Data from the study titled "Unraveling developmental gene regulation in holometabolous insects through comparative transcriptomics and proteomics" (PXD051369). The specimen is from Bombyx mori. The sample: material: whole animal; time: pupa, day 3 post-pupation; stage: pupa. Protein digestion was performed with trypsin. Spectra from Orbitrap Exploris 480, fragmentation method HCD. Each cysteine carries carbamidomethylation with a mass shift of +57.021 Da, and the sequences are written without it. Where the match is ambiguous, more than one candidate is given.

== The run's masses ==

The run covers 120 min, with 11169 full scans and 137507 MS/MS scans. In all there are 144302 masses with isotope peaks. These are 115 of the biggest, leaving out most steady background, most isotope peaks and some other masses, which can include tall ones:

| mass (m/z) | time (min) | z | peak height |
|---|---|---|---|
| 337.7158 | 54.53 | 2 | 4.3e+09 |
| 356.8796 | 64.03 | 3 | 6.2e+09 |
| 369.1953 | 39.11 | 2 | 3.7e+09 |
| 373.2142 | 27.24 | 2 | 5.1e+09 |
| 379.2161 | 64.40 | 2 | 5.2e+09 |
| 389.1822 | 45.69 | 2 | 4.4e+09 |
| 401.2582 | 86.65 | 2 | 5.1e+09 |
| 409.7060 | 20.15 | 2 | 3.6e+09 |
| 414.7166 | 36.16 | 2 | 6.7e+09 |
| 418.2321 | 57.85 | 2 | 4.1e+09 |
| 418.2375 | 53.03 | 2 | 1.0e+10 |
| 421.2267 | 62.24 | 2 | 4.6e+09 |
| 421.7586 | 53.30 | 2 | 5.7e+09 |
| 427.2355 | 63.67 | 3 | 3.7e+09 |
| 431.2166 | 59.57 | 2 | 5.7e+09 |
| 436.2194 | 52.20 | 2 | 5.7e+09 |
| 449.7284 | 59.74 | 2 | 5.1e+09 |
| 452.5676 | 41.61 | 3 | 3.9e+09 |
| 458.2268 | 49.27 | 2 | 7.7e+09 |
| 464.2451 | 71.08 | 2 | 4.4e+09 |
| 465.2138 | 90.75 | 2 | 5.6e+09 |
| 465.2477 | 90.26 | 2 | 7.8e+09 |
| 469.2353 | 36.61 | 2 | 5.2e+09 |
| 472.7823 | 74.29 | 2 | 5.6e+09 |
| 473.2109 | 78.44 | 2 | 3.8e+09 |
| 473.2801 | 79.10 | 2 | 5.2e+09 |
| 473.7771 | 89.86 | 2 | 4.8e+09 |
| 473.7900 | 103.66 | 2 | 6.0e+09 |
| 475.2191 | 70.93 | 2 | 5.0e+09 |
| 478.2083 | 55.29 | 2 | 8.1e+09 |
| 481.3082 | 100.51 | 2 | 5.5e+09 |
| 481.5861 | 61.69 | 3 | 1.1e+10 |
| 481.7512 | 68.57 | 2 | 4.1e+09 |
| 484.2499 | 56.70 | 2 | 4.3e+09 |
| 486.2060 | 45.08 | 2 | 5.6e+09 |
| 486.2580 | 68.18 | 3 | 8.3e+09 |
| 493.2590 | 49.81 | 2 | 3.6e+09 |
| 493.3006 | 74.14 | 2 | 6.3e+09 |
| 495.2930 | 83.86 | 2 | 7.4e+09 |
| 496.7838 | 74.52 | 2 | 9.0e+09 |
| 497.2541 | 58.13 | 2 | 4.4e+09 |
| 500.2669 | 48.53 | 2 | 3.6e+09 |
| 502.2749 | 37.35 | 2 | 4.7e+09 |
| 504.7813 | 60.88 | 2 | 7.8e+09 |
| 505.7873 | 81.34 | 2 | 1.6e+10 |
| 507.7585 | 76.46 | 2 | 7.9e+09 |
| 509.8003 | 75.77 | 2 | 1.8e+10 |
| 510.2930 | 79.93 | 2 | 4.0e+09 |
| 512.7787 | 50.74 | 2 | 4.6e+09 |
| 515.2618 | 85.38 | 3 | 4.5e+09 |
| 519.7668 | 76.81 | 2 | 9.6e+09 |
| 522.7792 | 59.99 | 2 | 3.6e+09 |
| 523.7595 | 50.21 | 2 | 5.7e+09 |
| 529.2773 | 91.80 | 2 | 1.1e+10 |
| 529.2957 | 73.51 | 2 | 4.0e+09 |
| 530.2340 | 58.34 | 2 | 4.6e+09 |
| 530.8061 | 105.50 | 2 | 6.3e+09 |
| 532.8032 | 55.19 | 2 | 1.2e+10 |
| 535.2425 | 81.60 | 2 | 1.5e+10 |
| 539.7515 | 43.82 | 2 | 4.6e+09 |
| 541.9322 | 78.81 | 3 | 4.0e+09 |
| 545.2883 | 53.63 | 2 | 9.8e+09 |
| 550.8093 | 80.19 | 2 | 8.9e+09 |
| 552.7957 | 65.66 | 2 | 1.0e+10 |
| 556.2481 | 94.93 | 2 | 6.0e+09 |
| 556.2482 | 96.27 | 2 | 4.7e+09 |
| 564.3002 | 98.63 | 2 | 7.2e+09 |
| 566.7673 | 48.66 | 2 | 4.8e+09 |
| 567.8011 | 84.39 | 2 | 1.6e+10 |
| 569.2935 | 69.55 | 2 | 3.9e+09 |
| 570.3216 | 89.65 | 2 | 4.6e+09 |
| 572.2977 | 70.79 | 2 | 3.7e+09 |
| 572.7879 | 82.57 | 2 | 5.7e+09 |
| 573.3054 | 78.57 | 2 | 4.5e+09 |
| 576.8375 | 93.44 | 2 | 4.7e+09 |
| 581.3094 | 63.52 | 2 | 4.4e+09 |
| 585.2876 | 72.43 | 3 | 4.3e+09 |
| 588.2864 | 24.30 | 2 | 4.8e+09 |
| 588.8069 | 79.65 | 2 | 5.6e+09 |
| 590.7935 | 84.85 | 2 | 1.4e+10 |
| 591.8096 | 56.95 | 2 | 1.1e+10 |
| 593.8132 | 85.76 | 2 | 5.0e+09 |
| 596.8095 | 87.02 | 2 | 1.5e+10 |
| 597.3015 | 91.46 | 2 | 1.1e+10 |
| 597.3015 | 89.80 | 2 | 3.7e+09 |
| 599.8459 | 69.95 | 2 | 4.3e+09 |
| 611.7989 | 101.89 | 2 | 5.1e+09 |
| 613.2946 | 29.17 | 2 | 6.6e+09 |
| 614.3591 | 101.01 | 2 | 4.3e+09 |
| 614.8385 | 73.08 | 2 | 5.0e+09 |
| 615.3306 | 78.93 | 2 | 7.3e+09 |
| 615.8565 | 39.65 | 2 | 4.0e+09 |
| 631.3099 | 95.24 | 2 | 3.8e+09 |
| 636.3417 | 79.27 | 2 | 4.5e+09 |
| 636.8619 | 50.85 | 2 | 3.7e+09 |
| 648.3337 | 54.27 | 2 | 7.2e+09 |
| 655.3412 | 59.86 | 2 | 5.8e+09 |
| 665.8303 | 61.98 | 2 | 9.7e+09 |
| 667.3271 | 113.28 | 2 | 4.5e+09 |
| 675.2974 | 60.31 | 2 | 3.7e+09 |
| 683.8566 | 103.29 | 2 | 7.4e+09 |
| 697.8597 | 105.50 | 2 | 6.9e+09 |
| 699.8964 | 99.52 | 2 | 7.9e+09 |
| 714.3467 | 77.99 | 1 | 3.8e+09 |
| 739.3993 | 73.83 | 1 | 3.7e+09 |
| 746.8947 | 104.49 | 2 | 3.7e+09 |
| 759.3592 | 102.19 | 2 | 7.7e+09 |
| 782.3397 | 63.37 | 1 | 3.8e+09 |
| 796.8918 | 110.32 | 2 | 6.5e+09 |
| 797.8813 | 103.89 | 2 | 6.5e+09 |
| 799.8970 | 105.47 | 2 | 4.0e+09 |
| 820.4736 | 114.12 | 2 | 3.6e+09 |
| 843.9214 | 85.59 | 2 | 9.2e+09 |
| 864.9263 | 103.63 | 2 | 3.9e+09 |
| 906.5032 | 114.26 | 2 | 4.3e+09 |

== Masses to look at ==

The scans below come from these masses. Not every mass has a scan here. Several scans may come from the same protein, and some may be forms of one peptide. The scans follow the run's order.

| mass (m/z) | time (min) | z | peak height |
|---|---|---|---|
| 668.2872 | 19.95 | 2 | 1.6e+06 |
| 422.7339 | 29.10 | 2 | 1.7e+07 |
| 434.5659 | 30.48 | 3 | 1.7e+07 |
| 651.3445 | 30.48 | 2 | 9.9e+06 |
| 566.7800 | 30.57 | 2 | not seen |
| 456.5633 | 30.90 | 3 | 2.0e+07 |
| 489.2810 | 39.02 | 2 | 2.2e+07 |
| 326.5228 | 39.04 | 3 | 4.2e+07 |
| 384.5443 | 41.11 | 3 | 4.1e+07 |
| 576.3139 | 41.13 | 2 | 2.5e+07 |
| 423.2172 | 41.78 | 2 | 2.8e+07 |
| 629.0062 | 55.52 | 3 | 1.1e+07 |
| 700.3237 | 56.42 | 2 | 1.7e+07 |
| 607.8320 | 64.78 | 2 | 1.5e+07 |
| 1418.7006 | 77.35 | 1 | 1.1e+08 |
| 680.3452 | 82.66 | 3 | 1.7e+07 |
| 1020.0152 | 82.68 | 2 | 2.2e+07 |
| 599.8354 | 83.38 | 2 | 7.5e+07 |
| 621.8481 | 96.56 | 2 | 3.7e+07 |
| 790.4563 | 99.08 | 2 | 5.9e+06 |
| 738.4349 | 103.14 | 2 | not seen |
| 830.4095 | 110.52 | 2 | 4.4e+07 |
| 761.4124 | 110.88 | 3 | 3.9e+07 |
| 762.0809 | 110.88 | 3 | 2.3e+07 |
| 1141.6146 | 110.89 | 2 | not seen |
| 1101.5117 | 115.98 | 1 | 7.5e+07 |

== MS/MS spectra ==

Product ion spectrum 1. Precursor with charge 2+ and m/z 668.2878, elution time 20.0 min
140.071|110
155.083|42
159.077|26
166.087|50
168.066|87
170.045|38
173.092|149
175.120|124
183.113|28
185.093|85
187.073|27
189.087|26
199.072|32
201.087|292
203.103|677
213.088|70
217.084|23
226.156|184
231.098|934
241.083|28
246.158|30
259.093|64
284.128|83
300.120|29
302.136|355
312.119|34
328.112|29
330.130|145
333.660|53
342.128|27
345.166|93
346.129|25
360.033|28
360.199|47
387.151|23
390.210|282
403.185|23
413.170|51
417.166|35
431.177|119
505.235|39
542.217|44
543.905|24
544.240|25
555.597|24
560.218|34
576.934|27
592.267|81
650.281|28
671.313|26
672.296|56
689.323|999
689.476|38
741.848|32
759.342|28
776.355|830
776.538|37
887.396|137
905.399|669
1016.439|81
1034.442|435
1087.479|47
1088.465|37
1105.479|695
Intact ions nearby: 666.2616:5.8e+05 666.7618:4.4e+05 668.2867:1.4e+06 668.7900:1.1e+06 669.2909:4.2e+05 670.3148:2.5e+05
Peptide call: TEAEESPSDSQR (prob. 99%)
Ion assignments: 175.120 is y1; 390.210 is y3; 505.235 is y4; 592.267 is y5; 689.323 is y6; 345.166 is y6^2+; 776.355 is y7; 905.399 is y8; 1034.442 is y9; 1105.479 is y10; 231.098 is b2; 302.136 is b3; 431.177 is b4; 560.218 is b5; 671.313 is y6-H2O; 672.296 is y6-NH3; 887.396 is y8-H2O; 1016.439 is y9-H2O; 544.240 is y10-H2O^2+; 213.088 is b2-H2O; 284.128 is b3-H2O; 413.170 is b4-H2O; 203.103 is a2; 403.185 is a4; 173.092 is int(EA-CO); 185.093 is int(SP); 189.087 is int(ES-CO); 199.072 is int(ES-H2O); 201.087 is int(EA); 217.084 is int(ES); 241.083 is int(EE-H2O); 259.093 is int(EE); 300.120 is int(PSD); 312.119 is int(EAE-H2O); 330.130 is int(EAE); 387.151 is int(SPSD); 417.166 is int(AEES)

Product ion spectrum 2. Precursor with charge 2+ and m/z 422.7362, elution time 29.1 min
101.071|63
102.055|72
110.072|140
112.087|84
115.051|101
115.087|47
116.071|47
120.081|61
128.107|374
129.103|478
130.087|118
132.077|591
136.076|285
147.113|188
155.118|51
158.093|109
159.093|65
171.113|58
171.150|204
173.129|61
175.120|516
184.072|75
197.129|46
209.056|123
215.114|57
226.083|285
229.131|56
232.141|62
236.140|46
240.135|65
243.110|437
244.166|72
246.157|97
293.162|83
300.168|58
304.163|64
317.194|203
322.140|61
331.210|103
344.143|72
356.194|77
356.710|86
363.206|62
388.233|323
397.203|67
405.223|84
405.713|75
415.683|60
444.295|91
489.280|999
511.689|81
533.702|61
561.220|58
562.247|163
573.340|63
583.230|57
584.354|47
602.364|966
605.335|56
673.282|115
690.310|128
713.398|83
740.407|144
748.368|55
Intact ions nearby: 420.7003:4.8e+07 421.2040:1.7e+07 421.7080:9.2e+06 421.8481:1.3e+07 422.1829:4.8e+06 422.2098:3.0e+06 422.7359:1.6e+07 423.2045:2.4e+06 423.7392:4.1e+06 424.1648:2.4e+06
Peptide call: NQLTAAAR (prob. 99%)
Ion assignments: 175.120 is y1; 246.157 is y2; 317.194 is y3; 388.233 is y4; 489.280 is y5; 602.364 is y6; 243.110 is b2; 356.194 is b3; 158.093 is y1-NH3; 229.131 is y2-NH3; 300.168 is y3-NH3; 236.140 is y5-H2O^2+; 584.354 is y6-H2O; 713.398 is y7-NH3; 356.710 is y7-H2O^2+; 226.083 is b2-NH3; 215.114 is a2; 101.071 is imm Q; 112.087 is imm R-NH3

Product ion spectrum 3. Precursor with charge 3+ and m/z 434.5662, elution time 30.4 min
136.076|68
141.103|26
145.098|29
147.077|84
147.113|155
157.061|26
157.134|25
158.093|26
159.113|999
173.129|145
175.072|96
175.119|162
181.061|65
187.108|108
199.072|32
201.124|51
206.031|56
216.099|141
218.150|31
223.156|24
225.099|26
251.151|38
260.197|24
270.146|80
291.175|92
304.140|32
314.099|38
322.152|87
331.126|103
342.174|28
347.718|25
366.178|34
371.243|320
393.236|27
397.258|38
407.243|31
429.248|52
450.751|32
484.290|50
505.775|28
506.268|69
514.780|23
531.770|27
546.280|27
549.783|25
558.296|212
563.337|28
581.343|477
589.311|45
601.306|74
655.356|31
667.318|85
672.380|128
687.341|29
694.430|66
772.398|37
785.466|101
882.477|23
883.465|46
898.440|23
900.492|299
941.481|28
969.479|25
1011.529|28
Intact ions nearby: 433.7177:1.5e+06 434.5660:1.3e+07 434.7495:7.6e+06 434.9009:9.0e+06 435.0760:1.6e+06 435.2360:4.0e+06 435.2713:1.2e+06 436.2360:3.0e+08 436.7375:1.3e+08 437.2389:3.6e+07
Peptide call: SVSQDLSRPNAK (prob. 99%)
Ion assignments: 147.113 is y1; 218.150 is y2; 429.248 is y4; 672.380 is y6; 785.466 is y7; 393.236 is y7^2+; 900.492 is y8; 450.751 is y8^2+; 514.780 is y9^2+; 558.296 is y10^2+; 187.108 is b2; 201.124 is y2-NH3; 655.356 is y6-NH3; 882.477 is y8-H2O; 883.465 is y8-NH3; 1011.529 is y9-NH3; 505.775 is y9-H2O^2+; 506.268 is y9-NH3^2+; 549.783 is y10-NH3^2+; 159.113 is a2; 216.099 is int(SQ); 331.126 is int(SQD)

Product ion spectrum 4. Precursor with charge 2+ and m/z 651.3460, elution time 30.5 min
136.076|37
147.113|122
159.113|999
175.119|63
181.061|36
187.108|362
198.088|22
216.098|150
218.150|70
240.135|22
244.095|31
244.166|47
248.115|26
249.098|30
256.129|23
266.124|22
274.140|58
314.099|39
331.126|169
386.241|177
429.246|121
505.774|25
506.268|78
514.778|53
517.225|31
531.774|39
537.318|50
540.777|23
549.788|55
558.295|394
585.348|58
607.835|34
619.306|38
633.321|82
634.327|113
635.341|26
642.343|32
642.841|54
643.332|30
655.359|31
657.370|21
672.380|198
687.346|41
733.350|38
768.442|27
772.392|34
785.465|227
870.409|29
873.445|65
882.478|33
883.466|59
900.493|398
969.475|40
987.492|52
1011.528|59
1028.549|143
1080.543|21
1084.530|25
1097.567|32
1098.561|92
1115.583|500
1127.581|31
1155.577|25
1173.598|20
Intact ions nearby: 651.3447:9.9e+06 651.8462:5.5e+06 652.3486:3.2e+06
The same neutral mass as scan 3, at another charge and at about the same time. The peaks in common include scan 3's y1, y2, y4, y6, y7, y8, y9^2+ and y10^2+.
Peptide call: SVSQDLSRPNAK (prob. 99%)
Ion assignments: 147.113 is y1; 218.150 is y2; 429.246 is y4; 585.348 is y5; 672.380 is y6; 785.465 is y7; 900.493 is y8; 1028.549 is y9; 514.778 is y9^2+; 1115.583 is y10; 558.295 is y10^2+; 607.835 is y11^2+; 187.108 is b2; 274.140 is b3; 517.225 is b5; 873.445 is b8; 1155.577 is b11; 655.359 is y6-NH3; 768.442 is y7-NH3; 882.478 is y8-H2O; 883.466 is y8-NH3; 1011.528 is y9-NH3; 505.774 is y9-H2O^2+; 506.268 is y9-NH3^2+; 1097.567 is y10-H2O; 1098.561 is y10-NH3; 256.129 is b3-H2O; 159.113 is a2; 1127.581 is a11; 642.343 is precursor-H2O^2+; 198.088 is int(SQ-H2O); 216.098 is int(SQ); 244.095 is int(QD); 331.126 is int(SQD)

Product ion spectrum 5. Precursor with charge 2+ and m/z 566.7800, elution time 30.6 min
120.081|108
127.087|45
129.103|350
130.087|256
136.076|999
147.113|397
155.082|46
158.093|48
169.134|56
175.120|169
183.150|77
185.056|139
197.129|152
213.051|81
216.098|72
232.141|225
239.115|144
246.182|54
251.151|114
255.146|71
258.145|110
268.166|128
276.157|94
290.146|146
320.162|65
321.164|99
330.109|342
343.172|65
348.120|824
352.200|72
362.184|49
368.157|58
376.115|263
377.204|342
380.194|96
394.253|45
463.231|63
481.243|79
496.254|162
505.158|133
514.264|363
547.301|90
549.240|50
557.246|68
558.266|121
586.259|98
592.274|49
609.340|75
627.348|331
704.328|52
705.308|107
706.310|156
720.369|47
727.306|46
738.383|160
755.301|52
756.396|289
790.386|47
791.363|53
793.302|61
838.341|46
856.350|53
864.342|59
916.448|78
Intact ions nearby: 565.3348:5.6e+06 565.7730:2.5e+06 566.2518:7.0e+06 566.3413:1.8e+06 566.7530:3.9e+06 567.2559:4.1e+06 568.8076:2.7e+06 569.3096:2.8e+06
Peptide call: RADQDQFPR (prob. 90%)
Ion assignments: 175.120 is y1; 547.301 is y4; 790.386 is y6; 343.172 is b3; 586.259 is b5; 158.093 is y1-NH3; 255.146 is y2-NH3; 558.266 is precursor-NH3^2+; 120.081 is imm F

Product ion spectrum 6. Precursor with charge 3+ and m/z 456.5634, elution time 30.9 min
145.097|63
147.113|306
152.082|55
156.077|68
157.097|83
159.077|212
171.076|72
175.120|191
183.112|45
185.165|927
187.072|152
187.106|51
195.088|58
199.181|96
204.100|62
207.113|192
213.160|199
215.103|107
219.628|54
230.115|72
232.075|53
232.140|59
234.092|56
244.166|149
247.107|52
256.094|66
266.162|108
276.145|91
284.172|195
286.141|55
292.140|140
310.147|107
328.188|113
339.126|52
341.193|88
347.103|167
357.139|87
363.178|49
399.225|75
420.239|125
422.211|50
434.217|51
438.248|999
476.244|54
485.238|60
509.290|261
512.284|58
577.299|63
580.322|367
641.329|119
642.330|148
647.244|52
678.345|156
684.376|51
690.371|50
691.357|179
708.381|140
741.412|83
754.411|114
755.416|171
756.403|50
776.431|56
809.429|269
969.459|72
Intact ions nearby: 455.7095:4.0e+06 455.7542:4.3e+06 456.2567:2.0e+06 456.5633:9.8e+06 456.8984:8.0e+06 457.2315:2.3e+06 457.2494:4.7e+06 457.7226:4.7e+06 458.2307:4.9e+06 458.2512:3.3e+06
Peptide call: LVDACTQAAPGHK (prob. 99%)
Ion assignments: 147.113 is y1; 284.172 is y2; 341.193 is y3; 438.248 is y4; 219.628 is y4^2+; 509.290 is y5; 580.322 is y6; 708.381 is y7; 809.429 is y8; 969.459 is y9; 485.238 is y9^2+; 213.160 is b2; 328.188 is b3; 399.225 is b4; 266.162 is y2-H2O; 420.239 is y4-H2O; 691.357 is y7-NH3; 185.165 is a2; 159.077 is int(DA-CO); 187.072 is int(DA); 187.106 is int(VD-CO); 195.088 is int(GH); 215.103 is int(VD); 230.115 is int(TQ); 232.075 is int(AC); 286.141 is int(VDA); 292.140 is int(PGH); 347.103 is int(DAC); 363.178 is int(APGH)

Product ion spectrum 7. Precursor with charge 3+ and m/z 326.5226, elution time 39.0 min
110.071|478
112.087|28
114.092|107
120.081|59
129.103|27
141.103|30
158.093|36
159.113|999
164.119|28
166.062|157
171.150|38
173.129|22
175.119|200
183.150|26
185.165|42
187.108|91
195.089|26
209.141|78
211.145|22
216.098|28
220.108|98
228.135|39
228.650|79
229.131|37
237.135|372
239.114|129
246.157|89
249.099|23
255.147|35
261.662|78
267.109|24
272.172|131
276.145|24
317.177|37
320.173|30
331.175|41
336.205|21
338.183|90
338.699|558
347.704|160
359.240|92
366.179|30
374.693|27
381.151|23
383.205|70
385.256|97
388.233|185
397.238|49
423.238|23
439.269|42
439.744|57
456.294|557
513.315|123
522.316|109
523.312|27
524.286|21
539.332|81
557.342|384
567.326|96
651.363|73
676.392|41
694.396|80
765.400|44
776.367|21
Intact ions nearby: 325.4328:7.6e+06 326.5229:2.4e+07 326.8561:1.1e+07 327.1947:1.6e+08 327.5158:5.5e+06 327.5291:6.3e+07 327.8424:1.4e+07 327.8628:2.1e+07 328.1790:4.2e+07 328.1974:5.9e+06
Peptide call: VLNEHLPR (prob. 99%)
Ion assignments: 175.119 is y1; 272.172 is y2; 385.256 is y3; 522.316 is y4; 261.662 is y4^2+; 651.363 is y5; 765.400 is y6; 383.205 is y6^2+; 439.744 is y7^2+; 158.093 is y1-NH3; 255.147 is y2-NH3; 317.177 is y5-H2O^2+; 374.693 is y6-NH3^2+; 185.165 is a2; 381.151 is int(NEH); 110.071 is imm H; 112.087 is imm R-NH3

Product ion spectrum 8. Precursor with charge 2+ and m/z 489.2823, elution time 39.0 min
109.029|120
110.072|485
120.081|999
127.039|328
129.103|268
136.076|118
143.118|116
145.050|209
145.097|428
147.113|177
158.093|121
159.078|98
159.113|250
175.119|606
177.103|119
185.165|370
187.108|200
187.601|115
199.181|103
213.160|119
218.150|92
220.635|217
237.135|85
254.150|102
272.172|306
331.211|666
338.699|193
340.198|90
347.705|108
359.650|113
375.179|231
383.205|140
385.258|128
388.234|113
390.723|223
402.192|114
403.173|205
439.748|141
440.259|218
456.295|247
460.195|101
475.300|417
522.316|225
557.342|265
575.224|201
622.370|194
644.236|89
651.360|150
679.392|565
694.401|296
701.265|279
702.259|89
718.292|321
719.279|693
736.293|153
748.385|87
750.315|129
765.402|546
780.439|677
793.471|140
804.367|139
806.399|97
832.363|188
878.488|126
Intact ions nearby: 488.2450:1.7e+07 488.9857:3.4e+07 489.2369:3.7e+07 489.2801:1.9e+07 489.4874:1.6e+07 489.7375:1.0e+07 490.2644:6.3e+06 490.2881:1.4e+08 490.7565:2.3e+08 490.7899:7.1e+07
Same neutral mass as scan 7, in a different charge state and at about the same time. Shared peaks include scan 7's y1, y2, y3, y4, y5, y6, y6^2+ and y7^2+.
Peptide call: VLNEHLPR (prob. 99%)
Ion assignments: 175.119 is y1; 272.172 is y2; 385.258 is y3; 522.316 is y4; 651.360 is y5; 765.402 is y6; 383.205 is y6^2+; 878.488 is y7; 439.748 is y7^2+; 213.160 is b2; 158.093 is y1-NH3; 185.165 is a2; 110.072 is imm H

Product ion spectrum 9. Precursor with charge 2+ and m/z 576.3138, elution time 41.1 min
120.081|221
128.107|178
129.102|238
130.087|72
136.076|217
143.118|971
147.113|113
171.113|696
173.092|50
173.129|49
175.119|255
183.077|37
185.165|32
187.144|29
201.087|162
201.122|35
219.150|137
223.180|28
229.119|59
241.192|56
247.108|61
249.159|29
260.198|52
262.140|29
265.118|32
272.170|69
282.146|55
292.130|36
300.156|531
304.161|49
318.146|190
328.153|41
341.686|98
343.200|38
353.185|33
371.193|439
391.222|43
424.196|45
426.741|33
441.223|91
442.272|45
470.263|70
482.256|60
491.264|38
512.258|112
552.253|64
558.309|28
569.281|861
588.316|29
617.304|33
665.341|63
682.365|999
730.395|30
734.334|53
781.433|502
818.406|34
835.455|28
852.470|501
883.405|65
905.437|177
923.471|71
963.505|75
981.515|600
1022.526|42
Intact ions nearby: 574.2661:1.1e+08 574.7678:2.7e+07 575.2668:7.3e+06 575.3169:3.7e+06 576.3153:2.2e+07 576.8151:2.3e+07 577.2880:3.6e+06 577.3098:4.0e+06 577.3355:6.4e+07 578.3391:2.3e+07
Peptide call: AVEAVLGAHER (prob. 99%)
Ion assignments: 175.119 is y1; 304.161 is y2; 441.223 is y3; 512.258 is y4; 569.281 is y5; 682.365 is y6; 341.686 is y6^2+; 781.433 is y7; 391.222 is y7^2+; 852.470 is y8; 426.741 is y8^2+; 981.515 is y9; 491.264 is y9^2+; 171.113 is b2; 300.156 is b3; 371.193 is b4; 470.263 is b5; 424.196 is y3-NH3; 552.253 is y5-NH3; 665.341 is y6-NH3; 963.505 is y9-H2O; 482.256 is y9-H2O^2+; 282.146 is b3-H2O; 353.185 is b4-H2O; 143.118 is a2; 343.200 is a4; 173.092 is int(EA-CO); 183.077 is int(EA-H2O); 201.087 is int(EA); 201.122 is int(VE-CO); 229.119 is int(VE)

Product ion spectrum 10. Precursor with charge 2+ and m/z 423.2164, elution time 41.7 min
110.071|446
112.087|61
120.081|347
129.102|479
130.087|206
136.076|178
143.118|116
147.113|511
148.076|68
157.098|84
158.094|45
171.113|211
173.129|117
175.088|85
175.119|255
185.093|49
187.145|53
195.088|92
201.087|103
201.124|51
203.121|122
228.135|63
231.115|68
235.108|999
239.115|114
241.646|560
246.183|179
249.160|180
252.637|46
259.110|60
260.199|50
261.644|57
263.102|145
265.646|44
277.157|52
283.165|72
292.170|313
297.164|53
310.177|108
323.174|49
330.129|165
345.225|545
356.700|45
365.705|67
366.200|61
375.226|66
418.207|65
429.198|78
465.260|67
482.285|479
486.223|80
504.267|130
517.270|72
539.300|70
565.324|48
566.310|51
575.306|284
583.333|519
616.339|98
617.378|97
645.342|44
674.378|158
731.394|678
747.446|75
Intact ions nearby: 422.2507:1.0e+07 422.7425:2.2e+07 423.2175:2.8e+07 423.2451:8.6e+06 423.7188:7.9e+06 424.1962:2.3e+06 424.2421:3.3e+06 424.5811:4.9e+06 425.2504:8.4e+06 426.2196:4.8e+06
Peptide call: DFTHGLR (prob. 85%)
Ion assignments: 175.119 is y1; 345.225 is y3; 482.285 is y4; 241.646 is y4^2+; 583.333 is y5; 292.170 is y5^2+; 365.705 is y6^2+; 263.102 is b2; 158.094 is y1-NH3; 465.260 is y4-NH3; 565.324 is y5-H2O; 566.310 is y5-NH3; 283.165 is y5-H2O^2+; 356.700 is y6-H2O^2+; 235.108 is a2; 143.118 is int(GL-CO); 171.113 is int(GL); 195.088 is int(HG); 239.115 is int(TH); 110.071 is imm H; 112.087 is imm R-NH3; 120.081 is imm F

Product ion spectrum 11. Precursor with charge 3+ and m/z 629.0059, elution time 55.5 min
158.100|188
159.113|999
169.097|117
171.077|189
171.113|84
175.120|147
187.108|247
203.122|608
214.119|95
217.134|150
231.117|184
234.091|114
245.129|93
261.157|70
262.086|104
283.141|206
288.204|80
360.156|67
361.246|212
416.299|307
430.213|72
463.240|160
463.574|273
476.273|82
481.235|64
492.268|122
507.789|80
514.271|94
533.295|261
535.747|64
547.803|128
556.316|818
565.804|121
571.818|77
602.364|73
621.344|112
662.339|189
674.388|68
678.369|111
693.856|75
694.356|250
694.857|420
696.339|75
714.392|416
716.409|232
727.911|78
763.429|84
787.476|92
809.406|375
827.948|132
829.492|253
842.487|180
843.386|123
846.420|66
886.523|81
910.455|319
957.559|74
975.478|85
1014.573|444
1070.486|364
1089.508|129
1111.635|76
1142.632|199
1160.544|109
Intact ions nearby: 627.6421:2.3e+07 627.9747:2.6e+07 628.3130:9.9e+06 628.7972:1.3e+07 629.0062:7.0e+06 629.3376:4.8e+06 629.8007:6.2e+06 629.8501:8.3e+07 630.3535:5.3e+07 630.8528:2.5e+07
Peptide call: MVEAVNVSNVKPTQAAAR (prob. 99%)
Ion assignments: 175.120 is y1; 714.392 is y7; 842.487 is y8; 1142.632 is y11; 571.818 is y11^2+; 678.369 is y13^2+; 727.911 is y14^2+; 763.429 is y15^2+; 827.948 is y16^2+; 231.117 is b2; 360.156 is b3; 203.122 is a2; 214.119 is int(AAA)
Probable co-eluting peptide: FPGQLNADLRK (2+), giving 245.129 is b2; 416.299 is y3; 602.364 is y5; 716.409 is y6; 829.492 is y7; 1014.573 is y9

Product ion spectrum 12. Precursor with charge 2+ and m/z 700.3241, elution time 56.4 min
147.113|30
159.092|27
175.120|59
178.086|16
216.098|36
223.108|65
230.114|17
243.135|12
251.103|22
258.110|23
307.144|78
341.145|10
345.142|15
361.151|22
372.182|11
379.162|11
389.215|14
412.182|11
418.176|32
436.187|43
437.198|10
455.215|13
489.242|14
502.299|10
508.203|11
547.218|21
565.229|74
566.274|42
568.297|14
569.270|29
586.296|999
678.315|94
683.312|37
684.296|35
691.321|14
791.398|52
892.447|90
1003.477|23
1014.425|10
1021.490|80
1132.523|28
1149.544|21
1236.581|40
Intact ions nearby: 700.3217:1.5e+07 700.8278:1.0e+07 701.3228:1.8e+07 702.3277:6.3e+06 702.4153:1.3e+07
Peptide call: YSQETLLEECK (prob. 99%)
Ion assignments: 147.113 is y1; 307.144 is y2; 436.187 is y3; 565.229 is y4; 678.315 is y5; 791.398 is y6; 892.447 is y7; 1021.490 is y8; 1149.544 is y9; 1236.581 is y10; 251.103 is b2; 379.162 is b3; 508.203 is b4; 418.176 is y3-H2O; 547.218 is y4-H2O; 1003.477 is y8-H2O; 1132.523 is y9-NH3; 566.274 is y9-H2O^2+; 361.151 is b3-H2O; 223.108 is a2; 691.321 is precursor-H2O^2+; 345.142 is int(SQE)

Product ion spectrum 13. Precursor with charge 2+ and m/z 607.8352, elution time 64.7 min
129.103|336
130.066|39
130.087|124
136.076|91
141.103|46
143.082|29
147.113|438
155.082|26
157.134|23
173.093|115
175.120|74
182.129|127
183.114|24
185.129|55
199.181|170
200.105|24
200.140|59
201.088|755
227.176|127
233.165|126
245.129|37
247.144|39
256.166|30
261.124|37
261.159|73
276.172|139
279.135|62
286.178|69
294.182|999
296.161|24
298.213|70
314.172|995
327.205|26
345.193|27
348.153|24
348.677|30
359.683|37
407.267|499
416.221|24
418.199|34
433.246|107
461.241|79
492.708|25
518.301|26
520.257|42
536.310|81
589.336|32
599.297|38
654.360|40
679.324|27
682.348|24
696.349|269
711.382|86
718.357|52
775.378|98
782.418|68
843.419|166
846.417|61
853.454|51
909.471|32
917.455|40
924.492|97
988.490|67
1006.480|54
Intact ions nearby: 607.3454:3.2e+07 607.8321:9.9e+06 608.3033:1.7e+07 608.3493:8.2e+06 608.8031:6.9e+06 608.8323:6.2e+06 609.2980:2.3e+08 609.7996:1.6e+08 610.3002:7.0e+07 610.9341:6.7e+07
Peptide call: LLAAAGPADM[Oxidation]LR (prob. 90%)
Ion assignments: 175.120 is y1; 718.357 is y6; 359.683 is y6^2+; 775.378 is y7; 846.417 is y8; 917.455 is y9; 988.490 is y10; 227.176 is b2; 298.213 is b3; 654.360 is y6-CH4SO; 711.382 is y7-CH4SO; 782.418 is y8-CH4SO; 853.454 is y9-CH4SO; 924.492 is y10-CH4SO; 199.181 is a2

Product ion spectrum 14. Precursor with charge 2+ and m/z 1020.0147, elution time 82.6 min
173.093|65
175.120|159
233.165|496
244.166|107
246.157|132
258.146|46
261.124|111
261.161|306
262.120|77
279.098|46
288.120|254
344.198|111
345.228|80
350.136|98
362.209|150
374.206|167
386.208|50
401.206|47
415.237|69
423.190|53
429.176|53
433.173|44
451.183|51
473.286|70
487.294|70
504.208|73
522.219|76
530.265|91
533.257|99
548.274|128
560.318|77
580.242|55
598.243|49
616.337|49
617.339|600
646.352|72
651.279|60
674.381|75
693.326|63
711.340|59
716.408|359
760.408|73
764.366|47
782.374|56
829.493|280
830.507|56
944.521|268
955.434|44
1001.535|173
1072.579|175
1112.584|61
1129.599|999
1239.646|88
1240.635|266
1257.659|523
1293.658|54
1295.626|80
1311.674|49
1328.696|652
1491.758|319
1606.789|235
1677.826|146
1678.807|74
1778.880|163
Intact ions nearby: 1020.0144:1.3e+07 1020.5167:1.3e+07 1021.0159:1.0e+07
Peptide call: FITADYAQGQDIVGSQVAR (prob. 99%)
Ion assignments: 175.120 is y1; 246.157 is y2; 345.228 is y3; 473.286 is y4; 560.318 is y5; 617.339 is y6; 716.408 is y7; 829.493 is y8; 944.521 is y9; 1072.579 is y10; 1129.599 is y11; 1257.659 is y12; 1328.696 is y13; 1491.758 is y14; 1606.789 is y15; 1677.826 is y16; 1778.880 is y17; 261.161 is b2; 362.209 is b3; 548.274 is b5; 711.340 is b6; 782.374 is b7; 1112.584 is y11-NH3; 1239.646 is y12-H2O; 1240.635 is y12-NH3; 1311.674 is y13-NH3; 344.198 is b3-H2O; 415.237 is b4-H2O; 530.265 is b5-H2O; 693.326 is b6-H2O; 764.366 is b7-H2O; 233.165 is a2; 173.093 is int(TA); 279.098 is int(DY); 288.120 is int(TAD); 350.136 is int(ADY); 386.208 is int(SQVA); 401.206 is int(ITAD); 429.176 is int(QGQD); 451.183 is int(TADY)

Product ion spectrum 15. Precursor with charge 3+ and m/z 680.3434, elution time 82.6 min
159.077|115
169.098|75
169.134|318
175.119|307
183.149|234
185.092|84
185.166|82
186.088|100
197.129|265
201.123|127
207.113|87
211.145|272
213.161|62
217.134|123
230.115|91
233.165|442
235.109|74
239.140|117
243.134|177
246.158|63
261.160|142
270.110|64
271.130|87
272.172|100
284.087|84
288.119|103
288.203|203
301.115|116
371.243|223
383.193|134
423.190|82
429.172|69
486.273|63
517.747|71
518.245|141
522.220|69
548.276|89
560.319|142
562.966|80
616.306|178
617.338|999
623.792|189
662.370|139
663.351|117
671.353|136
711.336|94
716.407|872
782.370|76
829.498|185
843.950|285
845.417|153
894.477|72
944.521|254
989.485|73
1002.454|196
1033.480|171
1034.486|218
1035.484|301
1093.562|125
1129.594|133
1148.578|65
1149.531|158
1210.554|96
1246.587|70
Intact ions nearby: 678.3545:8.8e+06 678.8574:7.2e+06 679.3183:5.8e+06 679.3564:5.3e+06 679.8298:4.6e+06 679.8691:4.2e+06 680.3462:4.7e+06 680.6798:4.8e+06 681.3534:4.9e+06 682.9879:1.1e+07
Same neutral mass as scan 14, at another charge and at about the same time. Recurring here: that scan's y1, y2, y5, y6, y7, y8, y9 and y11.
Peptide call: FITADYAQGQDIVGSQVAR (prob. 99%)
Ion assignments: 175.119 is y1; 246.158 is y2; 560.319 is y5; 617.338 is y6; 716.407 is y7; 829.498 is y8; 944.521 is y9; 1129.594 is y11; 261.160 is b2; 548.276 is b5; 711.336 is b6; 782.370 is b7; 1210.554 is b11; 233.165 is a2; 270.110 is int(TAD-H2O); 288.119 is int(TAD); 301.115 is int(GQD); 429.172 is int(QGQD)

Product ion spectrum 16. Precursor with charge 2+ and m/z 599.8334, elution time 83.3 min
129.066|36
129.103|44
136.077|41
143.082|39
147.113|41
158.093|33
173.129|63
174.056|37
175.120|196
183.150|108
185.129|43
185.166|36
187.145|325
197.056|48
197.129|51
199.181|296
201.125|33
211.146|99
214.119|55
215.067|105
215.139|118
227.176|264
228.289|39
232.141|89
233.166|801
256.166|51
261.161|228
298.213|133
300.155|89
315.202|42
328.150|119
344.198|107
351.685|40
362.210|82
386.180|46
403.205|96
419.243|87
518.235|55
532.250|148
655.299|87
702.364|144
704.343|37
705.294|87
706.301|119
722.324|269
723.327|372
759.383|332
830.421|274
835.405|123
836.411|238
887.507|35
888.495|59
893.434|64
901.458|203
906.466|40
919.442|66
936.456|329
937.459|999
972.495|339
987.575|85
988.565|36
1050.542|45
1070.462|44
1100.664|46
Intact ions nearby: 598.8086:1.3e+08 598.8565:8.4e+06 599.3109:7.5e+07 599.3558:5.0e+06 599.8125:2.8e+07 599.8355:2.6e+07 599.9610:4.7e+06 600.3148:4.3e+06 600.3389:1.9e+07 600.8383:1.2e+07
Relative to scan 13, the neutral mass is about 16.00 Da lighter. Recurring here: that scan's b2, b3 and y1. Shifted by that mass, divided by the ion's charge: that scan's y6 to 702.364, y6^2+ to 351.685, y7 to 759.383, y8 to 830.421, y9 to 901.458.
Peptide call: LLAAAGPADMLR (prob. 99%)
Ion assignments: 175.120 is y1; 419.243 is y3; 702.364 is y6; 351.685 is y6^2+; 759.383 is y7; 830.421 is y8; 901.458 is y9; 972.495 is y10; 227.176 is b2; 298.213 is b3; 158.093 is y1-NH3; 199.181 is a2; 214.119 is int(AAA); 256.166 is int(LAA)

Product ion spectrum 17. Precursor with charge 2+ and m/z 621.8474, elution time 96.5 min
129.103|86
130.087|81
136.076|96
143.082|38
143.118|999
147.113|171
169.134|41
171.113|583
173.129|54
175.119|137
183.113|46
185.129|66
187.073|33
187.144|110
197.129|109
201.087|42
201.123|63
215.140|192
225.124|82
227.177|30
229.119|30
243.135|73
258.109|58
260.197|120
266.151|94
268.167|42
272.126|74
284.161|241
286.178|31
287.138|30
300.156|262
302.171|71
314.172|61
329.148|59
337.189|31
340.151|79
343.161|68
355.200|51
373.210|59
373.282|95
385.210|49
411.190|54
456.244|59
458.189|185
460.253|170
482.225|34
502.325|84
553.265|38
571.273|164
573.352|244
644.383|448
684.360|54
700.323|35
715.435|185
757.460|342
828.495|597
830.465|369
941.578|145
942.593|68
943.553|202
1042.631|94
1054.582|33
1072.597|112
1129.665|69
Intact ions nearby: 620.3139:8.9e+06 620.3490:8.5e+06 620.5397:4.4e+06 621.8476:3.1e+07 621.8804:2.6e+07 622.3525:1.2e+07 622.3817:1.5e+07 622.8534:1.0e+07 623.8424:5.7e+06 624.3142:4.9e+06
Peptide call: GLELDAAAEIIK (prob. 90%)
Ion assignments: 147.113 is y1; 260.197 is y2; 373.282 is y3; 502.325 is y4; 715.435 is y7; 830.465 is y8; 943.553 is y9; 1072.597 is y10; 171.113 is b2; 300.156 is b3; 129.103 is y1-H2O; 130.087 is y1-NH3; 1054.582 is y10-H2O; 143.118 is a2; 143.082 is int(AA); 187.073 is int(DA); 201.087 is int(AE); 215.140 is int(LE-CO); 225.124 is int(LE-H2O); 227.177 is int(II); 229.119 is int(LD); 243.135 is int(LE); 258.109 is int(DAA); 272.126 is int(AAE); 314.172 is int(AEI); 329.148 is int(DAAA); 343.161 is int(AAAE); 385.210 is int(AAEI)
Probable co-eluting peptide: LSTIALALGVER (2+), giving 175.119 is y1; 201.123 is b2; 302.171 is b3; 460.253 is y4; 757.460 is y7; 828.495 is y8; 941.578 is y9; 1042.631 is y10; 1129.665 is y11

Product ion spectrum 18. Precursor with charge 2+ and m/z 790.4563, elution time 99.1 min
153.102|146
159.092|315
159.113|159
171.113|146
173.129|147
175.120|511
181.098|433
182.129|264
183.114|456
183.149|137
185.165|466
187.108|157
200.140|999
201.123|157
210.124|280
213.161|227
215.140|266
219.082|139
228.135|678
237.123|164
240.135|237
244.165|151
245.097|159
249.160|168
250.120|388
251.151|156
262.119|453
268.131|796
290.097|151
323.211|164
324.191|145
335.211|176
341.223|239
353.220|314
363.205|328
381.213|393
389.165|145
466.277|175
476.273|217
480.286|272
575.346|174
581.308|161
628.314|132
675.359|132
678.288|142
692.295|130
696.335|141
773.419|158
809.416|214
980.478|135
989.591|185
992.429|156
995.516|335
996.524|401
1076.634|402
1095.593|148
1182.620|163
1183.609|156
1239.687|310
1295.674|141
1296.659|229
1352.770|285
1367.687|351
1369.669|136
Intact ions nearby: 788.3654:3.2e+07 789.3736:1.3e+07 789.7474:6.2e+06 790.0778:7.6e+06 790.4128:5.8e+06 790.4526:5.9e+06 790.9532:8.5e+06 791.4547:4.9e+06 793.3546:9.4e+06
Peptide call: QVLYSSLTLVETVK (prob. 90%)
Ion assignments: 476.273 is y4; 575.346 is y5; 989.591 is y9; 1076.634 is y10; 1239.687 is y11; 1352.770 is y12; 228.135 is b2; 341.223 is b3; 210.124 is b2-H2O; 323.211 is b3-H2O; 324.191 is b3-NH3; 773.419 is b7-H2O; 200.140 is a2

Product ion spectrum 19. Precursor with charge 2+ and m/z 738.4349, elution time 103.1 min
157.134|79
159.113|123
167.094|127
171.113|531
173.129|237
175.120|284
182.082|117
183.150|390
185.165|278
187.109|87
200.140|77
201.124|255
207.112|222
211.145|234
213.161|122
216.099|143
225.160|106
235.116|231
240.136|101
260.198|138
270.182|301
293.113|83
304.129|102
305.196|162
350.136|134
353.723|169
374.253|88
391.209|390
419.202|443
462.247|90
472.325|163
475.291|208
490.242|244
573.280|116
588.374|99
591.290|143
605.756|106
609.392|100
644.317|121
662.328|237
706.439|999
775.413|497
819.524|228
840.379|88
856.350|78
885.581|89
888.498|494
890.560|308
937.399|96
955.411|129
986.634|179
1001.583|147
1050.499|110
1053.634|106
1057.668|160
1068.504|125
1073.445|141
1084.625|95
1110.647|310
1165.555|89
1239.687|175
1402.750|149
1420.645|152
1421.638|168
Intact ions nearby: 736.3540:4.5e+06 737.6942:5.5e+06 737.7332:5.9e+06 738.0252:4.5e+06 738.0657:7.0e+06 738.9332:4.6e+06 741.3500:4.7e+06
Peptide call: [Gln->pyro-Glu]-QLGHATALLITNIK (prob. 99%)
Ion assignments: 260.198 is y2; 475.291 is y4; 588.374 is y5; 885.581 is y8; 986.634 is y9; 1057.668 is y10; 419.202 is b4; 490.242 is b5; 591.290 is b6; 662.328 is b7; 775.413 is b8; 888.498 is b9; 1001.583 is b10; 207.112 is b2-H2O; 573.280 is b6-H2O; 644.317 is b7-H2O; 1084.625 is b11-H2O; 391.209 is a4; 462.247 is a5

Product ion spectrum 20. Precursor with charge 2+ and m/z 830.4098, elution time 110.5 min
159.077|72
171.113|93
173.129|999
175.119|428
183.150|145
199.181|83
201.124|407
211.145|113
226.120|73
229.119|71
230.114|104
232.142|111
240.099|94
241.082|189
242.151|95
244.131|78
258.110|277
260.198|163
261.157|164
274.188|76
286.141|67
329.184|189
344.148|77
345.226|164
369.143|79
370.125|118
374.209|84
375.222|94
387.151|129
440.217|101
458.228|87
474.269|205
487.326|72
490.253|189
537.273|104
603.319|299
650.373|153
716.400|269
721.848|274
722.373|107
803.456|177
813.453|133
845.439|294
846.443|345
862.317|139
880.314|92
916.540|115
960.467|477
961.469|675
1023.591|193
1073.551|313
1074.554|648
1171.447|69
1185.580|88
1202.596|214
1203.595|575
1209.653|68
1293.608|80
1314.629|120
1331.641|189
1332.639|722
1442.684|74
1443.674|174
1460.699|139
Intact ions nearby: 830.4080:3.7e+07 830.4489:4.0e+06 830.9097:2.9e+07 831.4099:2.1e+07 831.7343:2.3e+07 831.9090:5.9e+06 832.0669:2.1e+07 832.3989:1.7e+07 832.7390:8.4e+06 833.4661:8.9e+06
Peptide call: SLQEELDELEEAVR (prob. 99%)
Ion assignments: 175.119 is y1; 274.188 is y2; 345.226 is y3; 474.269 is y4; 716.400 is y6; 845.439 is y7; 960.467 is y8; 1073.551 is y9; 1202.596 is y10; 1331.641 is y11; 201.124 is b2; 329.184 is b3; 458.228 is b4; 440.217 is b4-H2O; 173.129 is a2; 171.113 is int(AV); 229.119 is int(LD); 230.114 is int(QE-CO); 240.099 is int(QE-H2O); 242.151 is int(LQ); 258.110 is int(QE); 369.143 is int(QEE-H2O); 387.151 is int(QEE)

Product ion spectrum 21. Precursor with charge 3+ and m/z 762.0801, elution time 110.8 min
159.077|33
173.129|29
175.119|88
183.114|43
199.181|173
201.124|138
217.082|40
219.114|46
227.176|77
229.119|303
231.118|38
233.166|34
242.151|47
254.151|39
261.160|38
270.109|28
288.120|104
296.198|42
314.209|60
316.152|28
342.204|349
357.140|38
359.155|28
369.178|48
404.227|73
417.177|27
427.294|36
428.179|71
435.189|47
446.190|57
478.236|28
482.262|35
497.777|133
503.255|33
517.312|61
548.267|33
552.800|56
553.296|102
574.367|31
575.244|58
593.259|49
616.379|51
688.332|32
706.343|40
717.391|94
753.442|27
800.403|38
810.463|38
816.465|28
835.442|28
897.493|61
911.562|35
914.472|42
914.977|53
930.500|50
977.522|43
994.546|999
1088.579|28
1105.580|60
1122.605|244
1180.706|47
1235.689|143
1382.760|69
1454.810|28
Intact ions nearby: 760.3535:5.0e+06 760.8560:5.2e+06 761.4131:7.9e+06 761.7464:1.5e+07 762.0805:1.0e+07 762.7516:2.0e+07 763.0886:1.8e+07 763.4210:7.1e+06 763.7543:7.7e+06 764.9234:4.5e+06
Peptide call: LDLISASEAFLQPSGHVISAAR with an M+2 precursor (prob. 99%)
Ion assignments: 175.119 is y1; 404.227 is y4; 517.312 is y5; 616.379 is y6; 753.442 is y7; 810.463 is y8; 897.493 is y9; 994.546 is y10; 497.777 is y10^2+; 1122.605 is y11; 1235.689 is y12; 1382.760 is y13; 835.442 is y16^2+; 914.472 is y18^2+; 229.119 is b2; 342.204 is b3; 977.522 is y10-NH3; 1105.580 is y11-NH3; 552.800 is y11-H2O^2+; 553.296 is y11-NH3^2+; 201.124 is a2; 314.209 is a3; 159.077 is int(SA); 199.181 is int(LI-CO); 217.082 is int(SE); 219.114 is int(AF); 227.176 is int(LI); 233.166 is int(FL-CO); 242.151 is int(LQ); 261.160 is int(FL); 270.109 is int(ASE-H2O); 288.120 is int(ASE); 359.155 is int(ASEA); 435.189 is int(SEAF); 914.977 is y18^2+ isotope

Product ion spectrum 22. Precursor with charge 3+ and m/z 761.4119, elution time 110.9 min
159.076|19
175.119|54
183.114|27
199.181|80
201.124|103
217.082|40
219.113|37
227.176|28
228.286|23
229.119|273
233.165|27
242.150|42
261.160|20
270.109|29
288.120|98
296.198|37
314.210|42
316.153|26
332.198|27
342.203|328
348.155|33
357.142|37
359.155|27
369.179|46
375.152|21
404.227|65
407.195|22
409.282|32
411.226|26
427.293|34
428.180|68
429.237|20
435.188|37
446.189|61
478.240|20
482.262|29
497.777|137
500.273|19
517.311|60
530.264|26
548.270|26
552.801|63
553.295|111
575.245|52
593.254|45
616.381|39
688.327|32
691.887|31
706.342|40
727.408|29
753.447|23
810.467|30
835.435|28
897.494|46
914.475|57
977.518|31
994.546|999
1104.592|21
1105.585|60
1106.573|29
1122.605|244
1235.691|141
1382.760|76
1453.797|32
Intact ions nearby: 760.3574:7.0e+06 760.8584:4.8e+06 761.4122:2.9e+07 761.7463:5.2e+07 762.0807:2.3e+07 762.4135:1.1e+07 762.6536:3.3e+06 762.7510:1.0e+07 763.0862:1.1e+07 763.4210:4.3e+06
Peptide call: LDLISASEAFLQPSGHVISAAR (prob. 99%)
Ion assignments: 175.119 is y1; 404.227 is y4; 517.311 is y5; 616.381 is y6; 753.447 is y7; 810.467 is y8; 897.494 is y9; 994.546 is y10; 497.777 is y10^2+; 1122.605 is y11; 1235.691 is y12; 1382.760 is y13; 691.887 is y13^2+; 1453.797 is y14; 727.408 is y14^2+; 835.435 is y16^2+; 914.475 is y18^2+; 229.119 is b2; 342.203 is b3; 977.518 is y10-NH3; 1104.592 is y11-H2O; 1105.585 is y11-NH3; 552.801 is y11-H2O^2+; 553.295 is y11-NH3^2+; 201.124 is a2; 314.210 is a3; 159.076 is int(SA); 199.181 is int(LI-CO); 217.082 is int(SE); 219.113 is int(AF); 227.176 is int(LI); 233.165 is int(FL-CO); 242.150 is int(LQ); 261.160 is int(FL); 270.109 is int(ASE-H2O); 288.120 is int(ASE); 332.198 is int(AFL); 348.155 is int(EAF); 359.155 is int(ASEA); 375.152 is int(SASE); 429.237 is int(DLIS); 435.188 is int(SEAF); 478.240 is int(PSGHV)

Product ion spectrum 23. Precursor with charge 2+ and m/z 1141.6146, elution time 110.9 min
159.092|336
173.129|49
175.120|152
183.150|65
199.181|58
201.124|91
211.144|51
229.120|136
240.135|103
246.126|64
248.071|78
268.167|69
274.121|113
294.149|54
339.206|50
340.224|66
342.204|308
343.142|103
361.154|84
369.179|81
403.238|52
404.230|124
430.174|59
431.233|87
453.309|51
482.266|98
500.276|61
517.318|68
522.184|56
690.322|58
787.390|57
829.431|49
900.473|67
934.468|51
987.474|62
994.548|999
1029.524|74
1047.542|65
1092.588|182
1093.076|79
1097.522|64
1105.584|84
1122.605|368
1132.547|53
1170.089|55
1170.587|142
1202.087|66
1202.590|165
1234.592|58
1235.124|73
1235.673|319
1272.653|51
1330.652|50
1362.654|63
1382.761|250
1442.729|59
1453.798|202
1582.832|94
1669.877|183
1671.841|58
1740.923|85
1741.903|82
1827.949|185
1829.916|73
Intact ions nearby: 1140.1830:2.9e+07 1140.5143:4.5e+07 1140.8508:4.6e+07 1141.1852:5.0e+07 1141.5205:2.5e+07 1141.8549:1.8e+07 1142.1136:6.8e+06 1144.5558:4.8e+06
The same neutral mass as scan 22, at another charge and at about the same time. Recurring here: that scan's b3, y1, y4, y5, y10, y11, y13 and y14.
Peptide call: LDLISASEAFLQPSGHVISAAR (prob. 99%)
Ion assignments: 175.120 is y1; 404.230 is y4; 517.318 is y5; 994.548 is y10; 1122.605 is y11; 1382.761 is y13; 1453.798 is y14; 1582.832 is y15; 1669.877 is y16; 1740.923 is y17; 1827.949 is y18; 229.120 is b2; 342.204 is b3; 829.431 is b8; 900.473 is b9; 1047.542 is b10; 1105.584 is y11-NH3; 1029.524 is b10-H2O; 201.124 is a2; 339.206 is int(LQP)

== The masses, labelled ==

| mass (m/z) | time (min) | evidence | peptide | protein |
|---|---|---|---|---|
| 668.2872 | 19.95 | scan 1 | TEAEESPSDSQR | Talin-1 (A0A8R2M506) |
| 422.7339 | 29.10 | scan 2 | NQLTAAAR | Talin-1 (A0A8R2M506) |
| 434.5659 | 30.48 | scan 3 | SVSQDLSRPNAK | Talin-1 (A0A8R2M506) |
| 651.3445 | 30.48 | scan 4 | SVSQDLSRPNAK | Talin-1 (A0A8R2M506) |
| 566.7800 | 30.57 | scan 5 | RADQDQFPR | Talin-1 (A0A8R2M506) |
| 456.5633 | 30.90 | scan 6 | LVDACTQAAPGHK | Talin-1 (A0A8R2M506) |
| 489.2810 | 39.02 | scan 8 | VLNEHLPR | Talin-1 (A0A8R2M506) |
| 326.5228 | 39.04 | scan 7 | VLNEHLPR | Talin-1 (A0A8R2M506) |
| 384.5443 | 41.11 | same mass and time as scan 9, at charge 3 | AVEAVLGAHER | Talin-1 (A0A8R2M506) |
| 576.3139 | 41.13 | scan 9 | AVEAVLGAHER | Talin-1 (A0A8R2M506) |
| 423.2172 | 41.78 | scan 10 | DFTHGLR | Talin-1 (A0A8R2M506) |
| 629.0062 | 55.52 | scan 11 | MVEAVNVSNVKPTQAAAR | Talin-1 (A0A8R2M506) |
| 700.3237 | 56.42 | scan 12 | YSQETLLEECK | Talin-1 (A0A8R2M506) |
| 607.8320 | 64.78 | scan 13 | LLAAAGPADM[Oxidation]LR | Talin-1 (A0A8R2M506) |
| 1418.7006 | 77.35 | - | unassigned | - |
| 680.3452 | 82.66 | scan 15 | FITADYAQGQDIVGSQVAR | Talin-1 (A0A8R2M506) |
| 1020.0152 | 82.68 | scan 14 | FITADYAQGQDIVGSQVAR | Talin-1 (A0A8R2M506) |
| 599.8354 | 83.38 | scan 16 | LLAAAGPADMLR | Talin-1 (A0A8R2M506) |
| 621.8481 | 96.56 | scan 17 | GLELDAAAEIIK | Talin-1 (A0A8R2M506) |
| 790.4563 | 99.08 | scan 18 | QVLYSSLTLVETVK | Talin-1 (A0A8R2M506) |
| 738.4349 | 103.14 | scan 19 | [Gln->pyro-Glu]-QLGHATALLITNIK | Talin-1 (A0A8R2M506) |
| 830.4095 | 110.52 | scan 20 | SLQEELDELEEAVR | Talin-1 (A0A8R2M506) |
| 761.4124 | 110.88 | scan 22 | LDLISASEAFLQPSGHVISAAR | Talin-1 (A0A8R2M506) |
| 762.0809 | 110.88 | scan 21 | LDLISASEAFLQPSGHVISAAR with an M+2 precursor | Talin-1 (A0A8R2M506) |
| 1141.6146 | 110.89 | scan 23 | LDLISASEAFLQPSGHVISAAR | Talin-1 (A0A8R2M506) |
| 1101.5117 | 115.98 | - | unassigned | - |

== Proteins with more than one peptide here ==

- Scans 1, 2, 3, 4, 5, 6, 7, 8, 9, 10, 11, 12, 13, 14, 15, 16, 17, 18, 19, 20, 21, 22 and 23: 17 peptides of Talin-1 (A0A8R2M506). These scans cover residues 823-845, 849-874, 919-937, 967-1025, 1067-1092, 1144-1150, 1170-1183, 1332-1351, 1360-1372 and 1427-1435 of its 3601 residues.